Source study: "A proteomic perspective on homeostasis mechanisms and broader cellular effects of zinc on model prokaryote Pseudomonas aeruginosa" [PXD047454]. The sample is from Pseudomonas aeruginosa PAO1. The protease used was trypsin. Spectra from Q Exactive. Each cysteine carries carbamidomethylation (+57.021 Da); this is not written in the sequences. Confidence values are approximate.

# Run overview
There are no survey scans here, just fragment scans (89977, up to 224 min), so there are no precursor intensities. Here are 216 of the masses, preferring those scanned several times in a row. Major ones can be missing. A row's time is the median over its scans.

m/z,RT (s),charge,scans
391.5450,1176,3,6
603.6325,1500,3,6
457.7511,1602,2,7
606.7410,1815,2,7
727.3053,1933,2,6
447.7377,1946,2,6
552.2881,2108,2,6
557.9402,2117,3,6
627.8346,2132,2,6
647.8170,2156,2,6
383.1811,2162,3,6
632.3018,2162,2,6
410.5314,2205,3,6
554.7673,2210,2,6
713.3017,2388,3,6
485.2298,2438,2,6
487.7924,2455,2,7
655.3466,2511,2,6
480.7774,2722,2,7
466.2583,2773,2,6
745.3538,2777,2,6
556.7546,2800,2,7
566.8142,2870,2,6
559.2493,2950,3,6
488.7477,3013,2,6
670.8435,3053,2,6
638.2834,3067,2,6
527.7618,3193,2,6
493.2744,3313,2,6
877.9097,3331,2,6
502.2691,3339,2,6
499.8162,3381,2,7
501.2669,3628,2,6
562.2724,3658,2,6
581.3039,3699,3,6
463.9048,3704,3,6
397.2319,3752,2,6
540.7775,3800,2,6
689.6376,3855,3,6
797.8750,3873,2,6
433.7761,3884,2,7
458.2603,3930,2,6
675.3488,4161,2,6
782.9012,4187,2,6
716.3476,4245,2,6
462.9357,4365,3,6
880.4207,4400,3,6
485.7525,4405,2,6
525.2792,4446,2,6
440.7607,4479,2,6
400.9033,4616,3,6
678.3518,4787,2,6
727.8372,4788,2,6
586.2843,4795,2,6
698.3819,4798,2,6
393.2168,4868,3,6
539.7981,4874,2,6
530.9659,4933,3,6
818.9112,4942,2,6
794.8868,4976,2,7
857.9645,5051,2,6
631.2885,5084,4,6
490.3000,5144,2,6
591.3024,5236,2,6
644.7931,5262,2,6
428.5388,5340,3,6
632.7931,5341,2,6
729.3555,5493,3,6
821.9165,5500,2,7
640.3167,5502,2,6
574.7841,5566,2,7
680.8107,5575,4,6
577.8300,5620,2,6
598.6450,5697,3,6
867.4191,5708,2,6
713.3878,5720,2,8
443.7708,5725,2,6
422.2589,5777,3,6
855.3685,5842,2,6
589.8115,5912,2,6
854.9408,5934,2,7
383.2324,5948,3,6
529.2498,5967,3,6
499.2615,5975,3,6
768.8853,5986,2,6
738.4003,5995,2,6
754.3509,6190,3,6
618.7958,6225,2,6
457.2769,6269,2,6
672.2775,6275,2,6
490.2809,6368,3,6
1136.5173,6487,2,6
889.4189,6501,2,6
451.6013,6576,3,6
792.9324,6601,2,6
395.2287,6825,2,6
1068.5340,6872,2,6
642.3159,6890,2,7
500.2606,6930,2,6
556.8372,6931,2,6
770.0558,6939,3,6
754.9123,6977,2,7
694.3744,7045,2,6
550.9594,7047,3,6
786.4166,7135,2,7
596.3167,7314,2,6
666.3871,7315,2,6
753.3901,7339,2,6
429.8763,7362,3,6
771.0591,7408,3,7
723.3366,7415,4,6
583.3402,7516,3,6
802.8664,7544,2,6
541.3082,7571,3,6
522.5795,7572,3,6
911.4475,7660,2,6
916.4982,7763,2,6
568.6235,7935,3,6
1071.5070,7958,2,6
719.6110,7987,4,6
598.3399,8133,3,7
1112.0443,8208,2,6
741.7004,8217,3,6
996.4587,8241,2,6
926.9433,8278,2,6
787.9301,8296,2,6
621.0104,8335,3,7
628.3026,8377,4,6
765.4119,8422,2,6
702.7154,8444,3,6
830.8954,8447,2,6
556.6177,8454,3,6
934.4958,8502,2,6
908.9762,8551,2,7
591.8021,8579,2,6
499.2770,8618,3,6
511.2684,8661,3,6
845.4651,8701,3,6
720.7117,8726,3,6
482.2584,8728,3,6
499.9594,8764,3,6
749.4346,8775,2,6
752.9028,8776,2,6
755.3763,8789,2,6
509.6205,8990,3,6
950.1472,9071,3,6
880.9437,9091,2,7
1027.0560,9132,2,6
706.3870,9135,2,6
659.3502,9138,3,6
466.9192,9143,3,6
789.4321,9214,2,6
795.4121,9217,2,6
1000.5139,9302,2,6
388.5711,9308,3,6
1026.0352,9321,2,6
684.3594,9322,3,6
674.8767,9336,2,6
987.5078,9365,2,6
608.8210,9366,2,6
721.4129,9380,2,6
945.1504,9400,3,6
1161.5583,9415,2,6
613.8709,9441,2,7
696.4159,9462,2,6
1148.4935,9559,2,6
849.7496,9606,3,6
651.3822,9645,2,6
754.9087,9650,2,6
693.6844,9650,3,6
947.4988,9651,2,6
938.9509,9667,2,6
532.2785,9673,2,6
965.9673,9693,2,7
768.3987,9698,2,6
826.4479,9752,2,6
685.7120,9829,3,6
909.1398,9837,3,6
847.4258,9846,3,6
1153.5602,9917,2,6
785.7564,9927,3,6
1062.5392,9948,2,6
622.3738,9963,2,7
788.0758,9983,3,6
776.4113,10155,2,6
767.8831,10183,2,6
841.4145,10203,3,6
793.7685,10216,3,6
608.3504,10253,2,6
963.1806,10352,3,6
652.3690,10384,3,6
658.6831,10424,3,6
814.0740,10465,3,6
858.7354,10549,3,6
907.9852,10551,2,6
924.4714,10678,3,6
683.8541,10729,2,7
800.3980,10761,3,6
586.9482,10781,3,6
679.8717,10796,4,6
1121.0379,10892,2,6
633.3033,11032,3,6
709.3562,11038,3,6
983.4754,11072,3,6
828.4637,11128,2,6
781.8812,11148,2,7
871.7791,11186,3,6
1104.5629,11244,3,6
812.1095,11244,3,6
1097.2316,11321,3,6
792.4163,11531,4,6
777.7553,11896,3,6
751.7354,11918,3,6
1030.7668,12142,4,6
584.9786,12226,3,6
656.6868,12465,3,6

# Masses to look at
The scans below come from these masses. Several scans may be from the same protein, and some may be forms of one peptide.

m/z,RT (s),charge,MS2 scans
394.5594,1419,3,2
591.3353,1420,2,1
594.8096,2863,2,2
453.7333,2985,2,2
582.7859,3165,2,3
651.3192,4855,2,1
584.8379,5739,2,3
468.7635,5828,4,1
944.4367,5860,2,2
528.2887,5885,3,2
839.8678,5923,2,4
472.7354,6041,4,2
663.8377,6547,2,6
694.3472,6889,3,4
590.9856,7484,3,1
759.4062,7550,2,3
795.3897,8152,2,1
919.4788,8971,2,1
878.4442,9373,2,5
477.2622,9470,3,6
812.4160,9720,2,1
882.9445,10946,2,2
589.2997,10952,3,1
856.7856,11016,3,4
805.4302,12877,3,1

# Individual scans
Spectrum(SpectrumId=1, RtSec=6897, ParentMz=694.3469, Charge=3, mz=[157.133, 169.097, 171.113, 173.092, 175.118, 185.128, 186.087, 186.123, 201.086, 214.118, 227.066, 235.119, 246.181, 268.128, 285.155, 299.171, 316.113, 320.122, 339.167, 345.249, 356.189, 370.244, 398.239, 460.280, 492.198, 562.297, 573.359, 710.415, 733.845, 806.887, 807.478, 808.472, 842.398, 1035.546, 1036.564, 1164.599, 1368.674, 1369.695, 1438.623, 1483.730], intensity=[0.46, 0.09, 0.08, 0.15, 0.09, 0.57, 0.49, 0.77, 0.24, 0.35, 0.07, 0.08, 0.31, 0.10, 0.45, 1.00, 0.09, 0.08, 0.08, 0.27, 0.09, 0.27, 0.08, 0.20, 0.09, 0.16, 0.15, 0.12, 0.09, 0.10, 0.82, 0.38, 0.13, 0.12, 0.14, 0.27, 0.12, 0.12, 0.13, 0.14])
Peptide candidates: unidentified

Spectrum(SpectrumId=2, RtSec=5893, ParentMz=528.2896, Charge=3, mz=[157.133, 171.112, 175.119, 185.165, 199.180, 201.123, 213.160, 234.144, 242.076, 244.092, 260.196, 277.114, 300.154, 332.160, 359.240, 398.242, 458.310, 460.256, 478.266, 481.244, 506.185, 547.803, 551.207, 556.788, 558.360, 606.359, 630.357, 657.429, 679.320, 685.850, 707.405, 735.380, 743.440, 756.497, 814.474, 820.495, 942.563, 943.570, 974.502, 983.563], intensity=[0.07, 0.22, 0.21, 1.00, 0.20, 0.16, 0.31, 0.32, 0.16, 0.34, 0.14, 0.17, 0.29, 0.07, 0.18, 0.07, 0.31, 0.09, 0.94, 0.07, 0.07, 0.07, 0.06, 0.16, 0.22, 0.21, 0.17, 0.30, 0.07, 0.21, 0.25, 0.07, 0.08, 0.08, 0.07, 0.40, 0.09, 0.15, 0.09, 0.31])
Peptide candidates: {"IVGSDQYLTKPFSK": 0.99}
From: Protein PilG (pilG, P46384)
Peak labels: 234.144 = y2 +SK, 478.266 = y4 +PF, 606.359 = y5 +K, 707.405 = y6 +T, 820.495 = y7 +L, 983.563 = y8 +Y, 685.850 = y12(2+), 735.380 = y13(2+) +V, 213.160 = b2 +IV, 460.256 = y4-H2O, 547.803 = y9-NH3(2+), 185.165 = a2, 244.092 = internal DQ, 332.160 = internal PFS

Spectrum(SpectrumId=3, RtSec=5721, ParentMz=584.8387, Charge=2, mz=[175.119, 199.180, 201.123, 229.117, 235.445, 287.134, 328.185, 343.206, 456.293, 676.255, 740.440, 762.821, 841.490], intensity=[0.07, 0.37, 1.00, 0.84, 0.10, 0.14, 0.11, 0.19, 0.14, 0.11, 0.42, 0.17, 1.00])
Peptide candidates: {"DLVTGQVIRPA": 0.99}
From: Threonylcarbamoyl-AMP synthase (tsaC, Q9I7A5)
Peak labels: 343.206 = y3 +RPA, 456.293 = y4 +I, 740.440 = y7 +GQV, 841.490 = y8 +T, 229.117 = b2 +DL, 328.185 = b3 +V, 201.123 = a2, 287.134 = internal TGQ

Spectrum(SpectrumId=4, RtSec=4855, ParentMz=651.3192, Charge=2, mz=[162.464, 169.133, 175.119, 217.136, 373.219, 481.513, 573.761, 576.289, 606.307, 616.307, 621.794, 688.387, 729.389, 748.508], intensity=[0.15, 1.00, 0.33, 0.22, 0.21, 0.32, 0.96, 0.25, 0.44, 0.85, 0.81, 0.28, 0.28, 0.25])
Peptide candidates: {"ENDTLLGADTPR": 0.90}
From: Copper chaperone PCu(A)C (PA3785, Q9HXL0)
Peak labels: 175.119 = y1 +R, 373.219 = y3 +TP, 616.307 = y6 +GAD, 729.389 = y7 +L

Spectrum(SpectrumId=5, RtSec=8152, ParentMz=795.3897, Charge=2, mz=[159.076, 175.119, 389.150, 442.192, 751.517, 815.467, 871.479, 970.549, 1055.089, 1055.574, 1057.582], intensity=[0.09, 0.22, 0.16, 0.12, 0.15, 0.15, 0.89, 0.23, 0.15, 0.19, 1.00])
Peptide candidates: {"SADCVSVGPMLQGLR": 0.90}
From: Phosphate acetyltransferase (pta, Q9I5A5)
Peak labels: 175.119 = y1 +R, 871.479 = y8, 970.549 = y9 +V, 1057.582 = y10 +S, 159.076 = b2 +SA

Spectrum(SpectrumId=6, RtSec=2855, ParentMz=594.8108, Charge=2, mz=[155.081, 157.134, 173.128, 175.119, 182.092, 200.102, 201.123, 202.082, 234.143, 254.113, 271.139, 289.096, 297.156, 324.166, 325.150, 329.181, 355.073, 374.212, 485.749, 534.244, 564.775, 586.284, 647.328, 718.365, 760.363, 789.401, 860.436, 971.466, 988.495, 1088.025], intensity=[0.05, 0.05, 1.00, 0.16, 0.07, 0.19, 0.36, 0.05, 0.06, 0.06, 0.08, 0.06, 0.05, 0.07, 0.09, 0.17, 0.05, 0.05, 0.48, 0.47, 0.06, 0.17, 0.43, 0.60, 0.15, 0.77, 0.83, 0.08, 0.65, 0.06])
Peptide candidates: {"TVQAAAICQAR": 0.99}
From: Phosphate acetyltransferase (pta, Q9I5A5)
Peak labels: 175.119 = y1 +R, 374.212 = y3 +QA, 534.244 = y4 +C, 647.328 = y5 +I, 324.166 = y5(2+), 718.365 = y6 +A, 789.401 = y7 +A, 860.436 = y8 +A, 988.495 = y9 +Q, 201.123 = b2 +TV, 329.181 = b3 +Q, 971.466 = y9-NH3, 173.128 = a2, 200.102 = internal QA, 271.139 = internal QAA, 289.096 = internal CQ

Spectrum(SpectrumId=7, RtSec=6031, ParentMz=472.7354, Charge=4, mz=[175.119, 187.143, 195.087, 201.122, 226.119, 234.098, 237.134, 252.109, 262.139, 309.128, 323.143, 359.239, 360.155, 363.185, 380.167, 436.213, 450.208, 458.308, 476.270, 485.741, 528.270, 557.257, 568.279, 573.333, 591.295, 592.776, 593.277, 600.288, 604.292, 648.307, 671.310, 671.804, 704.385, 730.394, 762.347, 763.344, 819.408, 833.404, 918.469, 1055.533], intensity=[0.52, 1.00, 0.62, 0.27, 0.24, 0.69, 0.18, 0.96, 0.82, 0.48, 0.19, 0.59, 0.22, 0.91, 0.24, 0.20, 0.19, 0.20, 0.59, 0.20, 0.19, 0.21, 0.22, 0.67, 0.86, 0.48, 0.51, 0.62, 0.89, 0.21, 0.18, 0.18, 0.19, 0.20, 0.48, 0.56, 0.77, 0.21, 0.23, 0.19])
Peptide candidates: unidentified

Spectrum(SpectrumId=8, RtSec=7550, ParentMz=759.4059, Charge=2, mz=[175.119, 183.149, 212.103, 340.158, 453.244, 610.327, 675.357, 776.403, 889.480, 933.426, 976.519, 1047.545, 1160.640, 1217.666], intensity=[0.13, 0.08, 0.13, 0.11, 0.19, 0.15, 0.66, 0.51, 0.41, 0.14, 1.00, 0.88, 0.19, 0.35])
Peptide candidates: {"AASAGLASLTPQQFR": 0.99}
From: Response regulator ErdR (erdR, Q9HY22)
Peak labels: 175.119 = y1 +R, 675.357 = y5, 776.403 = y6 +T, 889.480 = y7 +L, 976.519 = y8 +S, 1047.545 = y9 +A, 1160.640 = y10 +L, 1217.666 = y11 +G, 212.103 = b3-H2O, 340.158 = b5-H2O, 453.244 = b6-H2O

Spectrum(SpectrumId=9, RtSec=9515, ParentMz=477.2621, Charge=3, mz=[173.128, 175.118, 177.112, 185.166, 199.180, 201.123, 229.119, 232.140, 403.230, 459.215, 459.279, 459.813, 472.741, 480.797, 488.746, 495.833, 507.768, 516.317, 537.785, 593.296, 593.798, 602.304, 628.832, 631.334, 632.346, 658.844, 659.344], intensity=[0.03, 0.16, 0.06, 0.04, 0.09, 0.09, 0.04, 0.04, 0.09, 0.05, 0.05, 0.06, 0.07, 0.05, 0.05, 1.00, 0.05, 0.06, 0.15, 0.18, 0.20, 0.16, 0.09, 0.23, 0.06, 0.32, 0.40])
Peptide candidates: not identified

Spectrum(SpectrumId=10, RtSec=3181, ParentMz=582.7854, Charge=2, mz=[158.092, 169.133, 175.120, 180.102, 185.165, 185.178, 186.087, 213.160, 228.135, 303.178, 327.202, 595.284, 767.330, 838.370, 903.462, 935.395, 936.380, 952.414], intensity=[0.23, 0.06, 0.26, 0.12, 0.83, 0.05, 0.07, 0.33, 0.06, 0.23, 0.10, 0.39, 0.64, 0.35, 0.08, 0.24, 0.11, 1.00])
Peptide candidates: {"VINAGDYEQR": 0.99}
From: Phosphate acetyltransferase (pta, Q9I5A5)
Peak labels: 175.120 = y1 +R, 303.178 = y2 +Q, 595.284 = y4 +YE, 767.330 = y6 +GD, 838.370 = y7 +A, 952.414 = y8 +N, 213.160 = b2 +VI, 327.202 = b3 +N, 158.092 = y1-NH3, 935.395 = y8-NH3, 185.165 = a2, 186.087 = internal NA, 228.135 = internal IN

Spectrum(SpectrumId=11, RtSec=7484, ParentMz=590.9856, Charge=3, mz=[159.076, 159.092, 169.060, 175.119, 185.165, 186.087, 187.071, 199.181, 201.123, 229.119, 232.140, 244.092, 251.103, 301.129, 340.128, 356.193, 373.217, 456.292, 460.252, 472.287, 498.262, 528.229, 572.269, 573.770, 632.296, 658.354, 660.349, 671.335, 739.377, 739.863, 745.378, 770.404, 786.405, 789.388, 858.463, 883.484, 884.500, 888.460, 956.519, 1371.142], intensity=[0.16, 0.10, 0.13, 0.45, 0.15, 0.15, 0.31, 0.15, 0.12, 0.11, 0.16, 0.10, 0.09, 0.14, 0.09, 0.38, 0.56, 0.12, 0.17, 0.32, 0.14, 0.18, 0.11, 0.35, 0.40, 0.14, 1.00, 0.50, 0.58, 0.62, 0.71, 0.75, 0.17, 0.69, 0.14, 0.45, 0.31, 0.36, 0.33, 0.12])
Peptide candidates: {"AAADKDVVIVEGMVPTR": 0.99}
From: Phosphate acetyltransferase (pta, Q9I5A5)
Peak labels: 175.119 = y1 +R, 373.217 = y3 +PT, 472.287 = y4 +V, 660.349 = y6 +GM, 789.388 = y7 +E, 888.460 = y8 +V, 572.269 = b6, 671.335 = b7 +V, 770.404 = b8 +V, 883.484 = b9 +I, 356.193 = y3-NH3, 159.076 = internal AD-CO, 187.071 = internal AD, 201.123 = internal VE-CO, 229.119 = internal VE
Another precursor seems to contribute: ANQSEVM(+15.99)HIIGDVEGR [z=3] - 186.087 = b2, 232.140 = y2, 460.252 = y4, 632.296 = y6, 745.378 = y7, 858.463 = y8

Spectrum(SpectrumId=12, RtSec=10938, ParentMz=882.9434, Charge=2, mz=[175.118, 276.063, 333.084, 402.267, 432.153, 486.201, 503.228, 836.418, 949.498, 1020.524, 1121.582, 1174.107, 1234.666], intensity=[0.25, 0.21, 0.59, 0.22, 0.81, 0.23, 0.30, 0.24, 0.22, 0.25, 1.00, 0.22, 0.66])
Peptide candidates: {"VGCDVITAIDGFDALAK": 0.90}
From: Protein PilG (pilG, P46384)
Peak labels: 402.267 = y4, 836.418 = y8, 949.498 = y9 +I, 1020.524 = y10 +A, 1121.582 = y11 +T, 1234.666 = y12 +I, 432.153 = b4, 276.063 = internal CD, 333.084 = internal GCD

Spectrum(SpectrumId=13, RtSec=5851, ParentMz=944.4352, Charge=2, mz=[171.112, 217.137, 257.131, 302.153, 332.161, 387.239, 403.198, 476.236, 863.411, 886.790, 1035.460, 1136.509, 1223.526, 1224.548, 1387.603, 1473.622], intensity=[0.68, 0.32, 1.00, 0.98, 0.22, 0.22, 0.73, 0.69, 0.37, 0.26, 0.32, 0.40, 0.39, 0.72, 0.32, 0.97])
Peptide candidates: {"VAMISYSTGDSGSGVDVDK": 0.90}
From: Phosphate acetyltransferase (pta, Q9I5A5)
Peak labels: 476.236 = y4, 863.411 = y9, 1035.460 = y11 +GD, 1136.509 = y12 +T, 1473.622 = y15 +SYS, 171.112 = b2 +VA, 302.153 = b3 +M, 403.198 = internal AMIS

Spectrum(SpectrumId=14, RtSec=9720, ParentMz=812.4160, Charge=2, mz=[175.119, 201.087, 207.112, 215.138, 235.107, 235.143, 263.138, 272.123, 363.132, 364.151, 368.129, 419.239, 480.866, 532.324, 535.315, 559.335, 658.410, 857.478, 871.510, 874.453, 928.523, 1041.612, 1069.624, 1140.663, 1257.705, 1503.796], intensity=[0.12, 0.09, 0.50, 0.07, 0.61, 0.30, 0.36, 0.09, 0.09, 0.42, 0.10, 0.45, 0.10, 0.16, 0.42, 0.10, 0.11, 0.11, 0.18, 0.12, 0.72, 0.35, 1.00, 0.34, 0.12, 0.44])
Peptide candidates: {"GYM(+15.99)SQLGPIEIPFR": 0.99}
From: Chorismate synthase (aroC, Q9I344)
Peak labels: 175.119 = y1 +R, 419.239 = y3 +PF, 532.324 = y4 +I, 871.510 = y7 +PIE, 928.523 = y8 +G, 1041.612 = y9 +L, 368.129 = b3 +GYM(+15.99), 363.132 = internal M(+15.99)SQ

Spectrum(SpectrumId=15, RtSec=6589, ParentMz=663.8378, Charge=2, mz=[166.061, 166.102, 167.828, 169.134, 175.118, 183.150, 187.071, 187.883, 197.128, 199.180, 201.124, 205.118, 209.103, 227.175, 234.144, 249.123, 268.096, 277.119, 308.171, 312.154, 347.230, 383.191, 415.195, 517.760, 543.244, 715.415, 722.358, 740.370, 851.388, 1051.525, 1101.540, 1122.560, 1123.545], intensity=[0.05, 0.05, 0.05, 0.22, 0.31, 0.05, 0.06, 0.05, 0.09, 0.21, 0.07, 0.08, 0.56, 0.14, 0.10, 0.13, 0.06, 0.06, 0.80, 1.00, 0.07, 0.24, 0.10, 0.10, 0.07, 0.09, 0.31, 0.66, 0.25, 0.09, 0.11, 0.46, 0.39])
Peptide candidates: {"AHVPSFTPVDAVS": 0.90}
From: Protein PilG (pilG, P46384)
Peak labels: 205.118 = y2 +VS, 209.103 = b2 +AH, 308.171 = b3 +V, 740.370 = b7, 1051.525 = b10 +PVD, 1122.560 = b11 +A, 722.358 = b7-H2O, 169.134 = internal VP-CO, 187.071 = internal DA, 197.128 = internal VP, 249.123 = internal FT, 312.154 = internal PVD, 383.191 = internal PVDA

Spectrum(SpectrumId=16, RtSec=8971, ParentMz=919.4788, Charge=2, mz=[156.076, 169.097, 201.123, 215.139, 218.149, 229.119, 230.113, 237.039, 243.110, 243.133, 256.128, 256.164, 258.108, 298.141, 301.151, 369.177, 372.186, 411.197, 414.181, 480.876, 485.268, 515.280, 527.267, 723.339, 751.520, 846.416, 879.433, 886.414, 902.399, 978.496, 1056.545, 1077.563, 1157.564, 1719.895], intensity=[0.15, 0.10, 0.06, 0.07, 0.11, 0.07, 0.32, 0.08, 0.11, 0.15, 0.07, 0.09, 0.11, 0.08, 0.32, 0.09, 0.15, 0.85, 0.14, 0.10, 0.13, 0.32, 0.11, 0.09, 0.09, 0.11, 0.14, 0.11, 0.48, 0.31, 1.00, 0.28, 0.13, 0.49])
Peptide candidates: {"TQAALLLQQMETVPASH": 0.90}
From: Response regulator ErdR (erdR, Q9HY22)
Peak labels: 156.076 = y1 +H, 243.110 = y2 +S, 411.197 = y4 +PA, 230.113 = b2 +TQ, 301.151 = b3 +A, 372.186 = b4 +A, 485.268 = b5 +L, 256.128 = internal PAS, 256.164 = internal AAL

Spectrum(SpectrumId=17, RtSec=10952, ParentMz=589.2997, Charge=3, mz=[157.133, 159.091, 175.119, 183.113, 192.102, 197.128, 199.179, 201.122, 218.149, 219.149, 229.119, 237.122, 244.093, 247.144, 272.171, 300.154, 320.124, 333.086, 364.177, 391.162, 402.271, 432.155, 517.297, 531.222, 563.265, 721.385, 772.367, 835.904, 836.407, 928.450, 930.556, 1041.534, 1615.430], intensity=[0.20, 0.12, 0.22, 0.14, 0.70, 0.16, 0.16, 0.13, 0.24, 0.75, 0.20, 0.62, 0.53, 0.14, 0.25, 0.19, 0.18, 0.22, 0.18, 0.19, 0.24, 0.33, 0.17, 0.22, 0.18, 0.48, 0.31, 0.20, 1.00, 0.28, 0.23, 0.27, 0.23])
Peptide candidates: {"VGCDVITAIDGFDALAK picked at isotope +1": 0.90}
From: Protein PilG (pilG, P46384)
Peak labels: 218.149 = y2 +AK, 402.271 = y4 +AL, 517.297 = y5 +D, 721.385 = y7 +GF, 836.407 = y8 +D, 432.155 = b4, 531.222 = b5 +V, 201.122 = y2-NH3, 300.154 = internal AID, 320.124 = internal DGF, 333.086 = internal GCD, 391.162 = internal GFDA

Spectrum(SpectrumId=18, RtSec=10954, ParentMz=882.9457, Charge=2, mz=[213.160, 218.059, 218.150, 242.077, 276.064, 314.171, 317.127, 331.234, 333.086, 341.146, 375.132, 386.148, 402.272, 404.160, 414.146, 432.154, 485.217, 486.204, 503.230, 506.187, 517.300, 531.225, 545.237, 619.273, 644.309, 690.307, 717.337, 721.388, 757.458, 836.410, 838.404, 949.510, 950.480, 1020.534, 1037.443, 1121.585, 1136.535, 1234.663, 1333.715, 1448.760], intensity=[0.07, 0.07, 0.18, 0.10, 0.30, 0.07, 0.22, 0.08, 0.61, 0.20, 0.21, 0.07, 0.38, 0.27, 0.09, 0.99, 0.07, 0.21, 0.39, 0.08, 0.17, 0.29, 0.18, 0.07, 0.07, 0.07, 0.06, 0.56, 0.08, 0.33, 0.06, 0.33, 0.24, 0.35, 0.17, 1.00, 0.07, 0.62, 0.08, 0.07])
The same precursor as scan 12 and at about the same time. The peaks in common include scan 12's b4, y4, y8, y9, y10, y11 and y12.
Peptide candidates: {"VGCDVITAIDGFDALAK": 0.99}
From: Protein PilG (pilG, P46384)
Peak labels: 218.150 = y2 +AK, 331.234 = y3 +L, 402.272 = y4 +A, 517.300 = y5 +D, 721.388 = y7 +GF, 836.410 = y8 +D, 949.510 = y9 +I, 1020.534 = y10 +A, 1121.585 = y11 +T, 1234.663 = y12 +I, 1448.760 = y14 +DV, 317.127 = b3 +VGC, 432.154 = b4 +D, 531.225 = b5 +V, 644.309 = b6 +I, 414.146 = b4-H2O, 404.160 = a4, 503.230 = a5, 213.160 = internal VI, 218.059 = internal GC, 276.064 = internal CD, 333.086 = internal GCD, 375.132 = internal CDV

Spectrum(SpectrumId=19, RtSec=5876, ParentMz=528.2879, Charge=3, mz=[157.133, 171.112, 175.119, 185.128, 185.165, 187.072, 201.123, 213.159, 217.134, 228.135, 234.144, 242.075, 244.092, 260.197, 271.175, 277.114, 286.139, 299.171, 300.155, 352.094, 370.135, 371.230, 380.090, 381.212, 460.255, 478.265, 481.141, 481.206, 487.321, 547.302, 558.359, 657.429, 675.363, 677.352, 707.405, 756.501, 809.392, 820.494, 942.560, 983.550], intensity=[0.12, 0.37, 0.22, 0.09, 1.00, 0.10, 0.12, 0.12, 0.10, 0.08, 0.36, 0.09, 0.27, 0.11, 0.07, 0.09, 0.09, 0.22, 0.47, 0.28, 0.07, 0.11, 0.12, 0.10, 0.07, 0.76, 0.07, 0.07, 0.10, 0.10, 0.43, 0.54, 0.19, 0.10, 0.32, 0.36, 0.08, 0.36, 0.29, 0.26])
The same precursor as scan 2 and at about the same time. The peaks in common include scan 2's b2, y2, y4, y6, y7 and y8.
Peptide candidates: {"IVGSDQYLTKPFSK": 0.99}
From: Protein PilG (pilG, P46384)
Peak labels: 234.144 = y2 +SK, 381.212 = y3 +F, 478.265 = y4 +P, 707.405 = y6 +TK, 820.494 = y7 +L, 983.550 = y8 +Y, 213.159 = b2 +IV, 675.363 = b12(2+), 460.255 = y4-H2O, 547.302 = y9-H2O(2+), 185.165 = a2, 244.092 = internal DQ

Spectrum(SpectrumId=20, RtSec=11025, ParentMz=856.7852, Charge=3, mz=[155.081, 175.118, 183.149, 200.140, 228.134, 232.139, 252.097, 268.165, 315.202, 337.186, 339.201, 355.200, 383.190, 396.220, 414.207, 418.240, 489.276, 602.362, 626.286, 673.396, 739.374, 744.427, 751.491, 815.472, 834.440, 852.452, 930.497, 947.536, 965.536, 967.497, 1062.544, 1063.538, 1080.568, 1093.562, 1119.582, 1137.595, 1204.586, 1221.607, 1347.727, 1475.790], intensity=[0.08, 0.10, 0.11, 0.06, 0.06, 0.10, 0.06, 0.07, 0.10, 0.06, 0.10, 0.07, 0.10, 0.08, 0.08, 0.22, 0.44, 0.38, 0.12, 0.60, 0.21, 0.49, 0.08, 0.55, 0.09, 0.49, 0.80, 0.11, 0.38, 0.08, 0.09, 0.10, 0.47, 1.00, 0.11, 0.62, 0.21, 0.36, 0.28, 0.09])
Peptide candidates: {"EQRPDLLIDGPLQYDAAAIASVGR": 0.99}
From: Phosphate acetyltransferase (pta, Q9I5A5)
Peak labels: 175.118 = y1 +R, 232.139 = y2 +G, 418.240 = y4 +SV, 489.276 = y5 +A, 602.362 = y6 +I, 673.396 = y7 +A, 744.427 = y8 +A, 815.472 = y9 +A, 930.497 = y10 +D, 1093.562 = y11 +Y, 1221.607 = y12 +Q, 414.207 = b3 +EQR, 626.286 = b5 +PD, 739.374 = b6 +L, 852.452 = b7 +L, 965.536 = b8 +I, 1080.568 = b9 +D, 1137.595 = b10 +G, 1347.727 = b12 +PL, 1475.790 = b13 +Q, 1119.582 = b21(2+), 1204.586 = y12-NH3, 834.440 = b7-H2O, 947.536 = b8-H2O, 1062.544 = b9-H2O, 1063.538 = b9-NH3, 155.081 = internal GP, 268.165 = internal GPL, 339.201 = internal PLQ, 383.190 = internal IDGP, 396.220 = internal GPLQ

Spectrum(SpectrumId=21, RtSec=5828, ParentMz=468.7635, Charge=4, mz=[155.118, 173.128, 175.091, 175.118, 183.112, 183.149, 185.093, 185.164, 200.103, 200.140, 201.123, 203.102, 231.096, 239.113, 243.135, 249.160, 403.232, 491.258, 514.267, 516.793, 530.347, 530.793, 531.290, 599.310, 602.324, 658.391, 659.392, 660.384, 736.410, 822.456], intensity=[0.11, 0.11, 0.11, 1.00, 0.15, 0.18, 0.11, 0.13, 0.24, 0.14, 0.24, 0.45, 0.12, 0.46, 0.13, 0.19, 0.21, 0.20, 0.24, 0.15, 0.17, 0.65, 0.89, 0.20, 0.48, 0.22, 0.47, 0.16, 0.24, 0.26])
Peptide candidates: {"THGLDTPKPLPLAQVER": 0.90}
From: Phosphate acetyltransferase (pta, Q9I5A5)
Peak labels: 175.118 = y1 +R, 403.232 = y3 +VE, 531.290 = y4 +Q, 602.324 = y5 +A, 239.113 = b2 +TH, 530.793 = b10(2+), 514.267 = y4-NH3, 200.103 = internal AQ

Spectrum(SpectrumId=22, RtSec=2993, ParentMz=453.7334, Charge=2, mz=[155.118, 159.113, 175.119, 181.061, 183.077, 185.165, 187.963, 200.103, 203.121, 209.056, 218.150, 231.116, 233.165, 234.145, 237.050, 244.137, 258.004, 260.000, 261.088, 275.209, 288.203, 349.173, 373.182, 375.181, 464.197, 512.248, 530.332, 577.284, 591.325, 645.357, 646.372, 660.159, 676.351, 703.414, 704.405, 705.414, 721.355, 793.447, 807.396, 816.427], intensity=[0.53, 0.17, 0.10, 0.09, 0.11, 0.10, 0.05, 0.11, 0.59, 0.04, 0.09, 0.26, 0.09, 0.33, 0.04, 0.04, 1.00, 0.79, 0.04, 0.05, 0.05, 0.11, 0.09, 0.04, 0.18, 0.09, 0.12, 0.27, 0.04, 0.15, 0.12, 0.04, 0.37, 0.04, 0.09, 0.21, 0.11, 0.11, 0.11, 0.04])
Peptide candidates: {"VMVIDDSK": 0.99}
From: Protein PilG (pilG, P46384)
Peak labels: 234.145 = y2 +SK, 349.173 = y3 +D, 464.197 = y4 +D, 577.284 = y5 +I, 676.351 = y6 +V, 807.396 = y7 +M, 231.116 = b2 +VM, 203.121 = a2

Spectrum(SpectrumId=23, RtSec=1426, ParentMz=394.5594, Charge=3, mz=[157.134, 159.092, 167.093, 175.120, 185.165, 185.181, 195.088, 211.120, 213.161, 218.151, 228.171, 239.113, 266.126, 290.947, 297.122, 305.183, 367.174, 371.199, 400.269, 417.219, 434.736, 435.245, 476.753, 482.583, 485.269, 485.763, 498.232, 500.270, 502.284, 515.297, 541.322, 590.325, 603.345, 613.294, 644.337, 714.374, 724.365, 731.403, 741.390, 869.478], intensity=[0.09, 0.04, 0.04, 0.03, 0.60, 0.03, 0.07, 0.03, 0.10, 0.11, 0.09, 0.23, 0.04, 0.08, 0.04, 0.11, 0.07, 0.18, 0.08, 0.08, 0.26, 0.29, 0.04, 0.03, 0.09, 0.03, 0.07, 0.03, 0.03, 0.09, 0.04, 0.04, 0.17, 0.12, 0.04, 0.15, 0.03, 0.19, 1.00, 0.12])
Peptide candidates: {"IVTHQGQLSAK": 0.99}
From: Integration host factor subunit beta (ihfB, Q51473)
Peak labels: 218.151 = y2 +AK, 305.183 = y3 +S, 603.345 = y6 +GQL, 731.403 = y7 +Q, 434.736 = y8(2+) +H, 485.269 = y9(2+) +T, 213.161 = b2 +IV, 714.374 = y7-NH3, 476.753 = y9-NH3(2+), 185.165 = a2, 367.174 = internal THQ
Another precursor seems to contribute: VLVKPEDRPK [z=3] - 400.269 = y3, 515.297 = y4, 644.337 = y5, 741.390 = y6

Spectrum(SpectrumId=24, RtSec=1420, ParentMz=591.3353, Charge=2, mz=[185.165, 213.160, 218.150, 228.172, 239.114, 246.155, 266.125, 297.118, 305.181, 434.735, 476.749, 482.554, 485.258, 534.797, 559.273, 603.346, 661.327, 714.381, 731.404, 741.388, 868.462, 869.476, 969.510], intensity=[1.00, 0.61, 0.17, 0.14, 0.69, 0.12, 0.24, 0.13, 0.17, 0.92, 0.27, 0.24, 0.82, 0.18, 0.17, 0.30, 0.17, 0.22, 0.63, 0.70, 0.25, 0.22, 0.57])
The same neutral mass as scan 23, in a different charge state and at about the same time. Recurring here: that scan's b2, y2, y3, y6, y7, y8(2+) and y9(2+).
Peptide candidates: {"IVTHQGQLSAK": 0.99}
From: Integration host factor subunit beta (ihfB, Q51473)
Peak labels: 218.150 = y2 +AK, 305.181 = y3 +S, 603.346 = y6 +GQL, 731.404 = y7 +Q, 868.462 = y8 +H, 434.735 = y8(2+), 969.510 = y9 +T, 485.258 = y9(2+), 534.797 = y10(2+) +V, 213.160 = b2 +IV, 714.381 = y7-NH3, 476.749 = y9-NH3(2+), 185.165 = a2, 239.114 = internal TH, 266.125 = internal HQ

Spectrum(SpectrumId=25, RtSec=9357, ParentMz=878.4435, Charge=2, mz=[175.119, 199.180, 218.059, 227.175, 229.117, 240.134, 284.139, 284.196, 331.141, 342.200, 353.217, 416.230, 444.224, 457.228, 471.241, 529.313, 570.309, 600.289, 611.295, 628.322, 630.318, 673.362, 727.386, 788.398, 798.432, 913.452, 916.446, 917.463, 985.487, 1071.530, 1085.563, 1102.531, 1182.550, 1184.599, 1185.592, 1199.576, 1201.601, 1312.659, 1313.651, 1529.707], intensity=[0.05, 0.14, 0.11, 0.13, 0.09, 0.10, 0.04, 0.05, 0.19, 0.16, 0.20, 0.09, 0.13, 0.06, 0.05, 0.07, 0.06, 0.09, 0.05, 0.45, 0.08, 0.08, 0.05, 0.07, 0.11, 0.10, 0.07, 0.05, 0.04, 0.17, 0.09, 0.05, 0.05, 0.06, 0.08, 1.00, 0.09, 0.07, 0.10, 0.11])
Peptide candidates: {"LIGCIPWQDELNAAR": 0.99}
From: Phosphate acetyltransferase (pta, Q9I5A5)
Peak labels: 175.119 = y1 +R, 673.362 = y6, 916.446 = y8 +QD, 1102.531 = y9 +W, 1199.576 = y10 +P, 600.289 = y10(2+), 1312.659 = y11 +I, 1529.707 = y13 +GC, 227.175 = b2 +LI, 284.196 = b3 +G, 444.224 = b4 +C, 1182.550 = y10-NH3, 199.180 = a2, 416.230 = a4, 218.059 = internal GC, 284.139 = internal PW, 331.141 = internal IGC
Another precursor seems to contribute: LDLVEISADAVPPVCR [z=2] - 229.117 = b2, 342.200 = b3, 570.309 = b5, 628.322 = y5, 727.386 = y6, 798.432 = y7, 913.452 = y8, 1184.599 = y11, 1313.651 = y12

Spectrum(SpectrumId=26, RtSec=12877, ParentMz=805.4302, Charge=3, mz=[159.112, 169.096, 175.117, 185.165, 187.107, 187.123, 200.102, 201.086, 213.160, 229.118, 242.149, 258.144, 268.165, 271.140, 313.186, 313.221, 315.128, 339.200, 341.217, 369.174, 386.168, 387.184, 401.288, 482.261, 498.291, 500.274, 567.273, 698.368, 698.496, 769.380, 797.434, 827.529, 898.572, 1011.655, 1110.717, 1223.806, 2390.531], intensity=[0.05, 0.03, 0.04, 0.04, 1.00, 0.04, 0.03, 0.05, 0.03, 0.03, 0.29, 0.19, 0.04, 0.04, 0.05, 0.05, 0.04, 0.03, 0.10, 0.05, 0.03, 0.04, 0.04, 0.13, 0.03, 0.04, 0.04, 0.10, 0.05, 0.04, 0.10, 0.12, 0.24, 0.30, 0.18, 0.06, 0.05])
Peptide candidates: {"GALVEDIVYTIALTAIQADAQAPA": 0.90}
From: Phosphate acetyltransferase (pta, Q9I5A5)
Peak labels: 187.107 = y2 +PA, 258.144 = y3 +A, 242.149 = b3 +GAL, 341.217 = b4 +V, 698.368 = b7 +EDI, 797.434 = b8 +V, 169.096 = y2-H2O, 369.174 = y4-NH3, 567.273 = b6-H2O, 313.221 = a4, 185.165 = internal LV-CO, 200.102 = internal QA, 213.160 = internal LV, 229.118 = internal VE, 271.140 = internal AQA, 313.186 = internal AIQ, 315.128 = internal QAD, 386.168 = internal QADA

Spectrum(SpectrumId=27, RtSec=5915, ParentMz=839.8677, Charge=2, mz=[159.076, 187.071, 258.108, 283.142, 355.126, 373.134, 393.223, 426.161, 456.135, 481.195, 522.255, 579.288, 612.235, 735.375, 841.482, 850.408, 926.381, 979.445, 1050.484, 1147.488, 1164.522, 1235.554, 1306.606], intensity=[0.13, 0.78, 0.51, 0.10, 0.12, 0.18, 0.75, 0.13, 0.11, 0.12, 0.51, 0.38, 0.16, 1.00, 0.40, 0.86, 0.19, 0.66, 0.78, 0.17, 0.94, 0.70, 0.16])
Peptide candidates: {"GEADAANAEDGVADFAR": 0.99}
From: Phosphate acetyltransferase (pta, Q9I5A5)
Peak labels: 393.223 = y3 +FAR, 579.288 = y5 +AD, 735.375 = y7 +GV, 850.408 = y8 +D, 979.445 = y9 +E, 1050.484 = y10 +A, 1164.522 = y11 +N, 1235.554 = y12 +A, 1306.606 = y13 +A, 187.071 = b2 +GE, 258.108 = b3 +A, 373.134 = b4 +D, 1147.488 = y11-NH3, 355.126 = b4-H2O, 426.161 = b5-H2O, 159.076 = a2

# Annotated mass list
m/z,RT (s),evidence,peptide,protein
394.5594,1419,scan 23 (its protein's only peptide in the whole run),IVTHQGQLSAK,ihfB (rests on one peptide)
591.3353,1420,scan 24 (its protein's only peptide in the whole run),IVTHQGQLSAK,ihfB (rests on one peptide)
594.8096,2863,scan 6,TVQAAAICQAR,pta
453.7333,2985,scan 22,VMVIDDSK,pilG
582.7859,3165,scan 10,VINAGDYEQR,pta
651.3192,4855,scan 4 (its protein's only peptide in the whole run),ENDTLLGADTPR,Copper chaperone PCu(A)C (Q9HXL0) (rests on one peptide)
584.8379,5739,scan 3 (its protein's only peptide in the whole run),DLVTGQVIRPA,tsaC (rests on one peptide)
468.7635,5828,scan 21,THGLDTPKPLPLAQVER,pta
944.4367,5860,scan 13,VAMISYSTGDSGSGVDVDK,pta
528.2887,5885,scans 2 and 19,IVGSDQYLTKPFSK,pilG
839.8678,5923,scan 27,GEADAANAEDGVADFAR,pta
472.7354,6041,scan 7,unknown,-
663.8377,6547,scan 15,AHVPSFTPVDAVS,pilG
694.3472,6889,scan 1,unknown,-
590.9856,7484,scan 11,AAADKDVVIVEGMVPTR,pta
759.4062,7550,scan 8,AASAGLASLTPQQFR,erdR
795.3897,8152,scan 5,SADCVSVGPMLQGLR,pta
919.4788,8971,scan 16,TQAALLLQQMETVPASH,erdR
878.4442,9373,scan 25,LIGCIPWQDELNAAR,pta
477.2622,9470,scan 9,unknown,-
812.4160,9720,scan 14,GYM(+15.99)SQLGPIEIPFR,aroC
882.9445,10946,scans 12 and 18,VGCDVITAIDGFDALAK,pilG
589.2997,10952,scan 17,VGCDVITAIDGFDALAK picked at isotope +1,pilG
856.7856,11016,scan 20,EQRPDLLIDGPLQYDAAAIASVGR,pta
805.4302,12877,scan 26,GALVEDIVYTIALTAIQADAQAPA,pta

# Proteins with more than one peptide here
- Scans 2, 12, 15, 17, 18, 19 and 22: 4 peptides of Protein PilG (pilG, P46384). These scans cover residues 10-17, 30-46, 101-114 and 123-135 of its 135 residues.
- Scans 5, 6, 10, 11, 13, 20, 21, 25, 26 and 27: 10 peptides of Phosphate acetyltransferase (pta, Q9I5A5). These scans cover residues 59-75, 96-112, 175-191, 206-220, 232-241, 405-415, 574-592, 602-625, 658-672 and 681-704 of its 704 residues.
- Scans 8 and 16: 2 peptides of Response regulator ErdR (erdR, Q9HY22). These scans cover residues 145-159 and 201-217 of its 217 residues.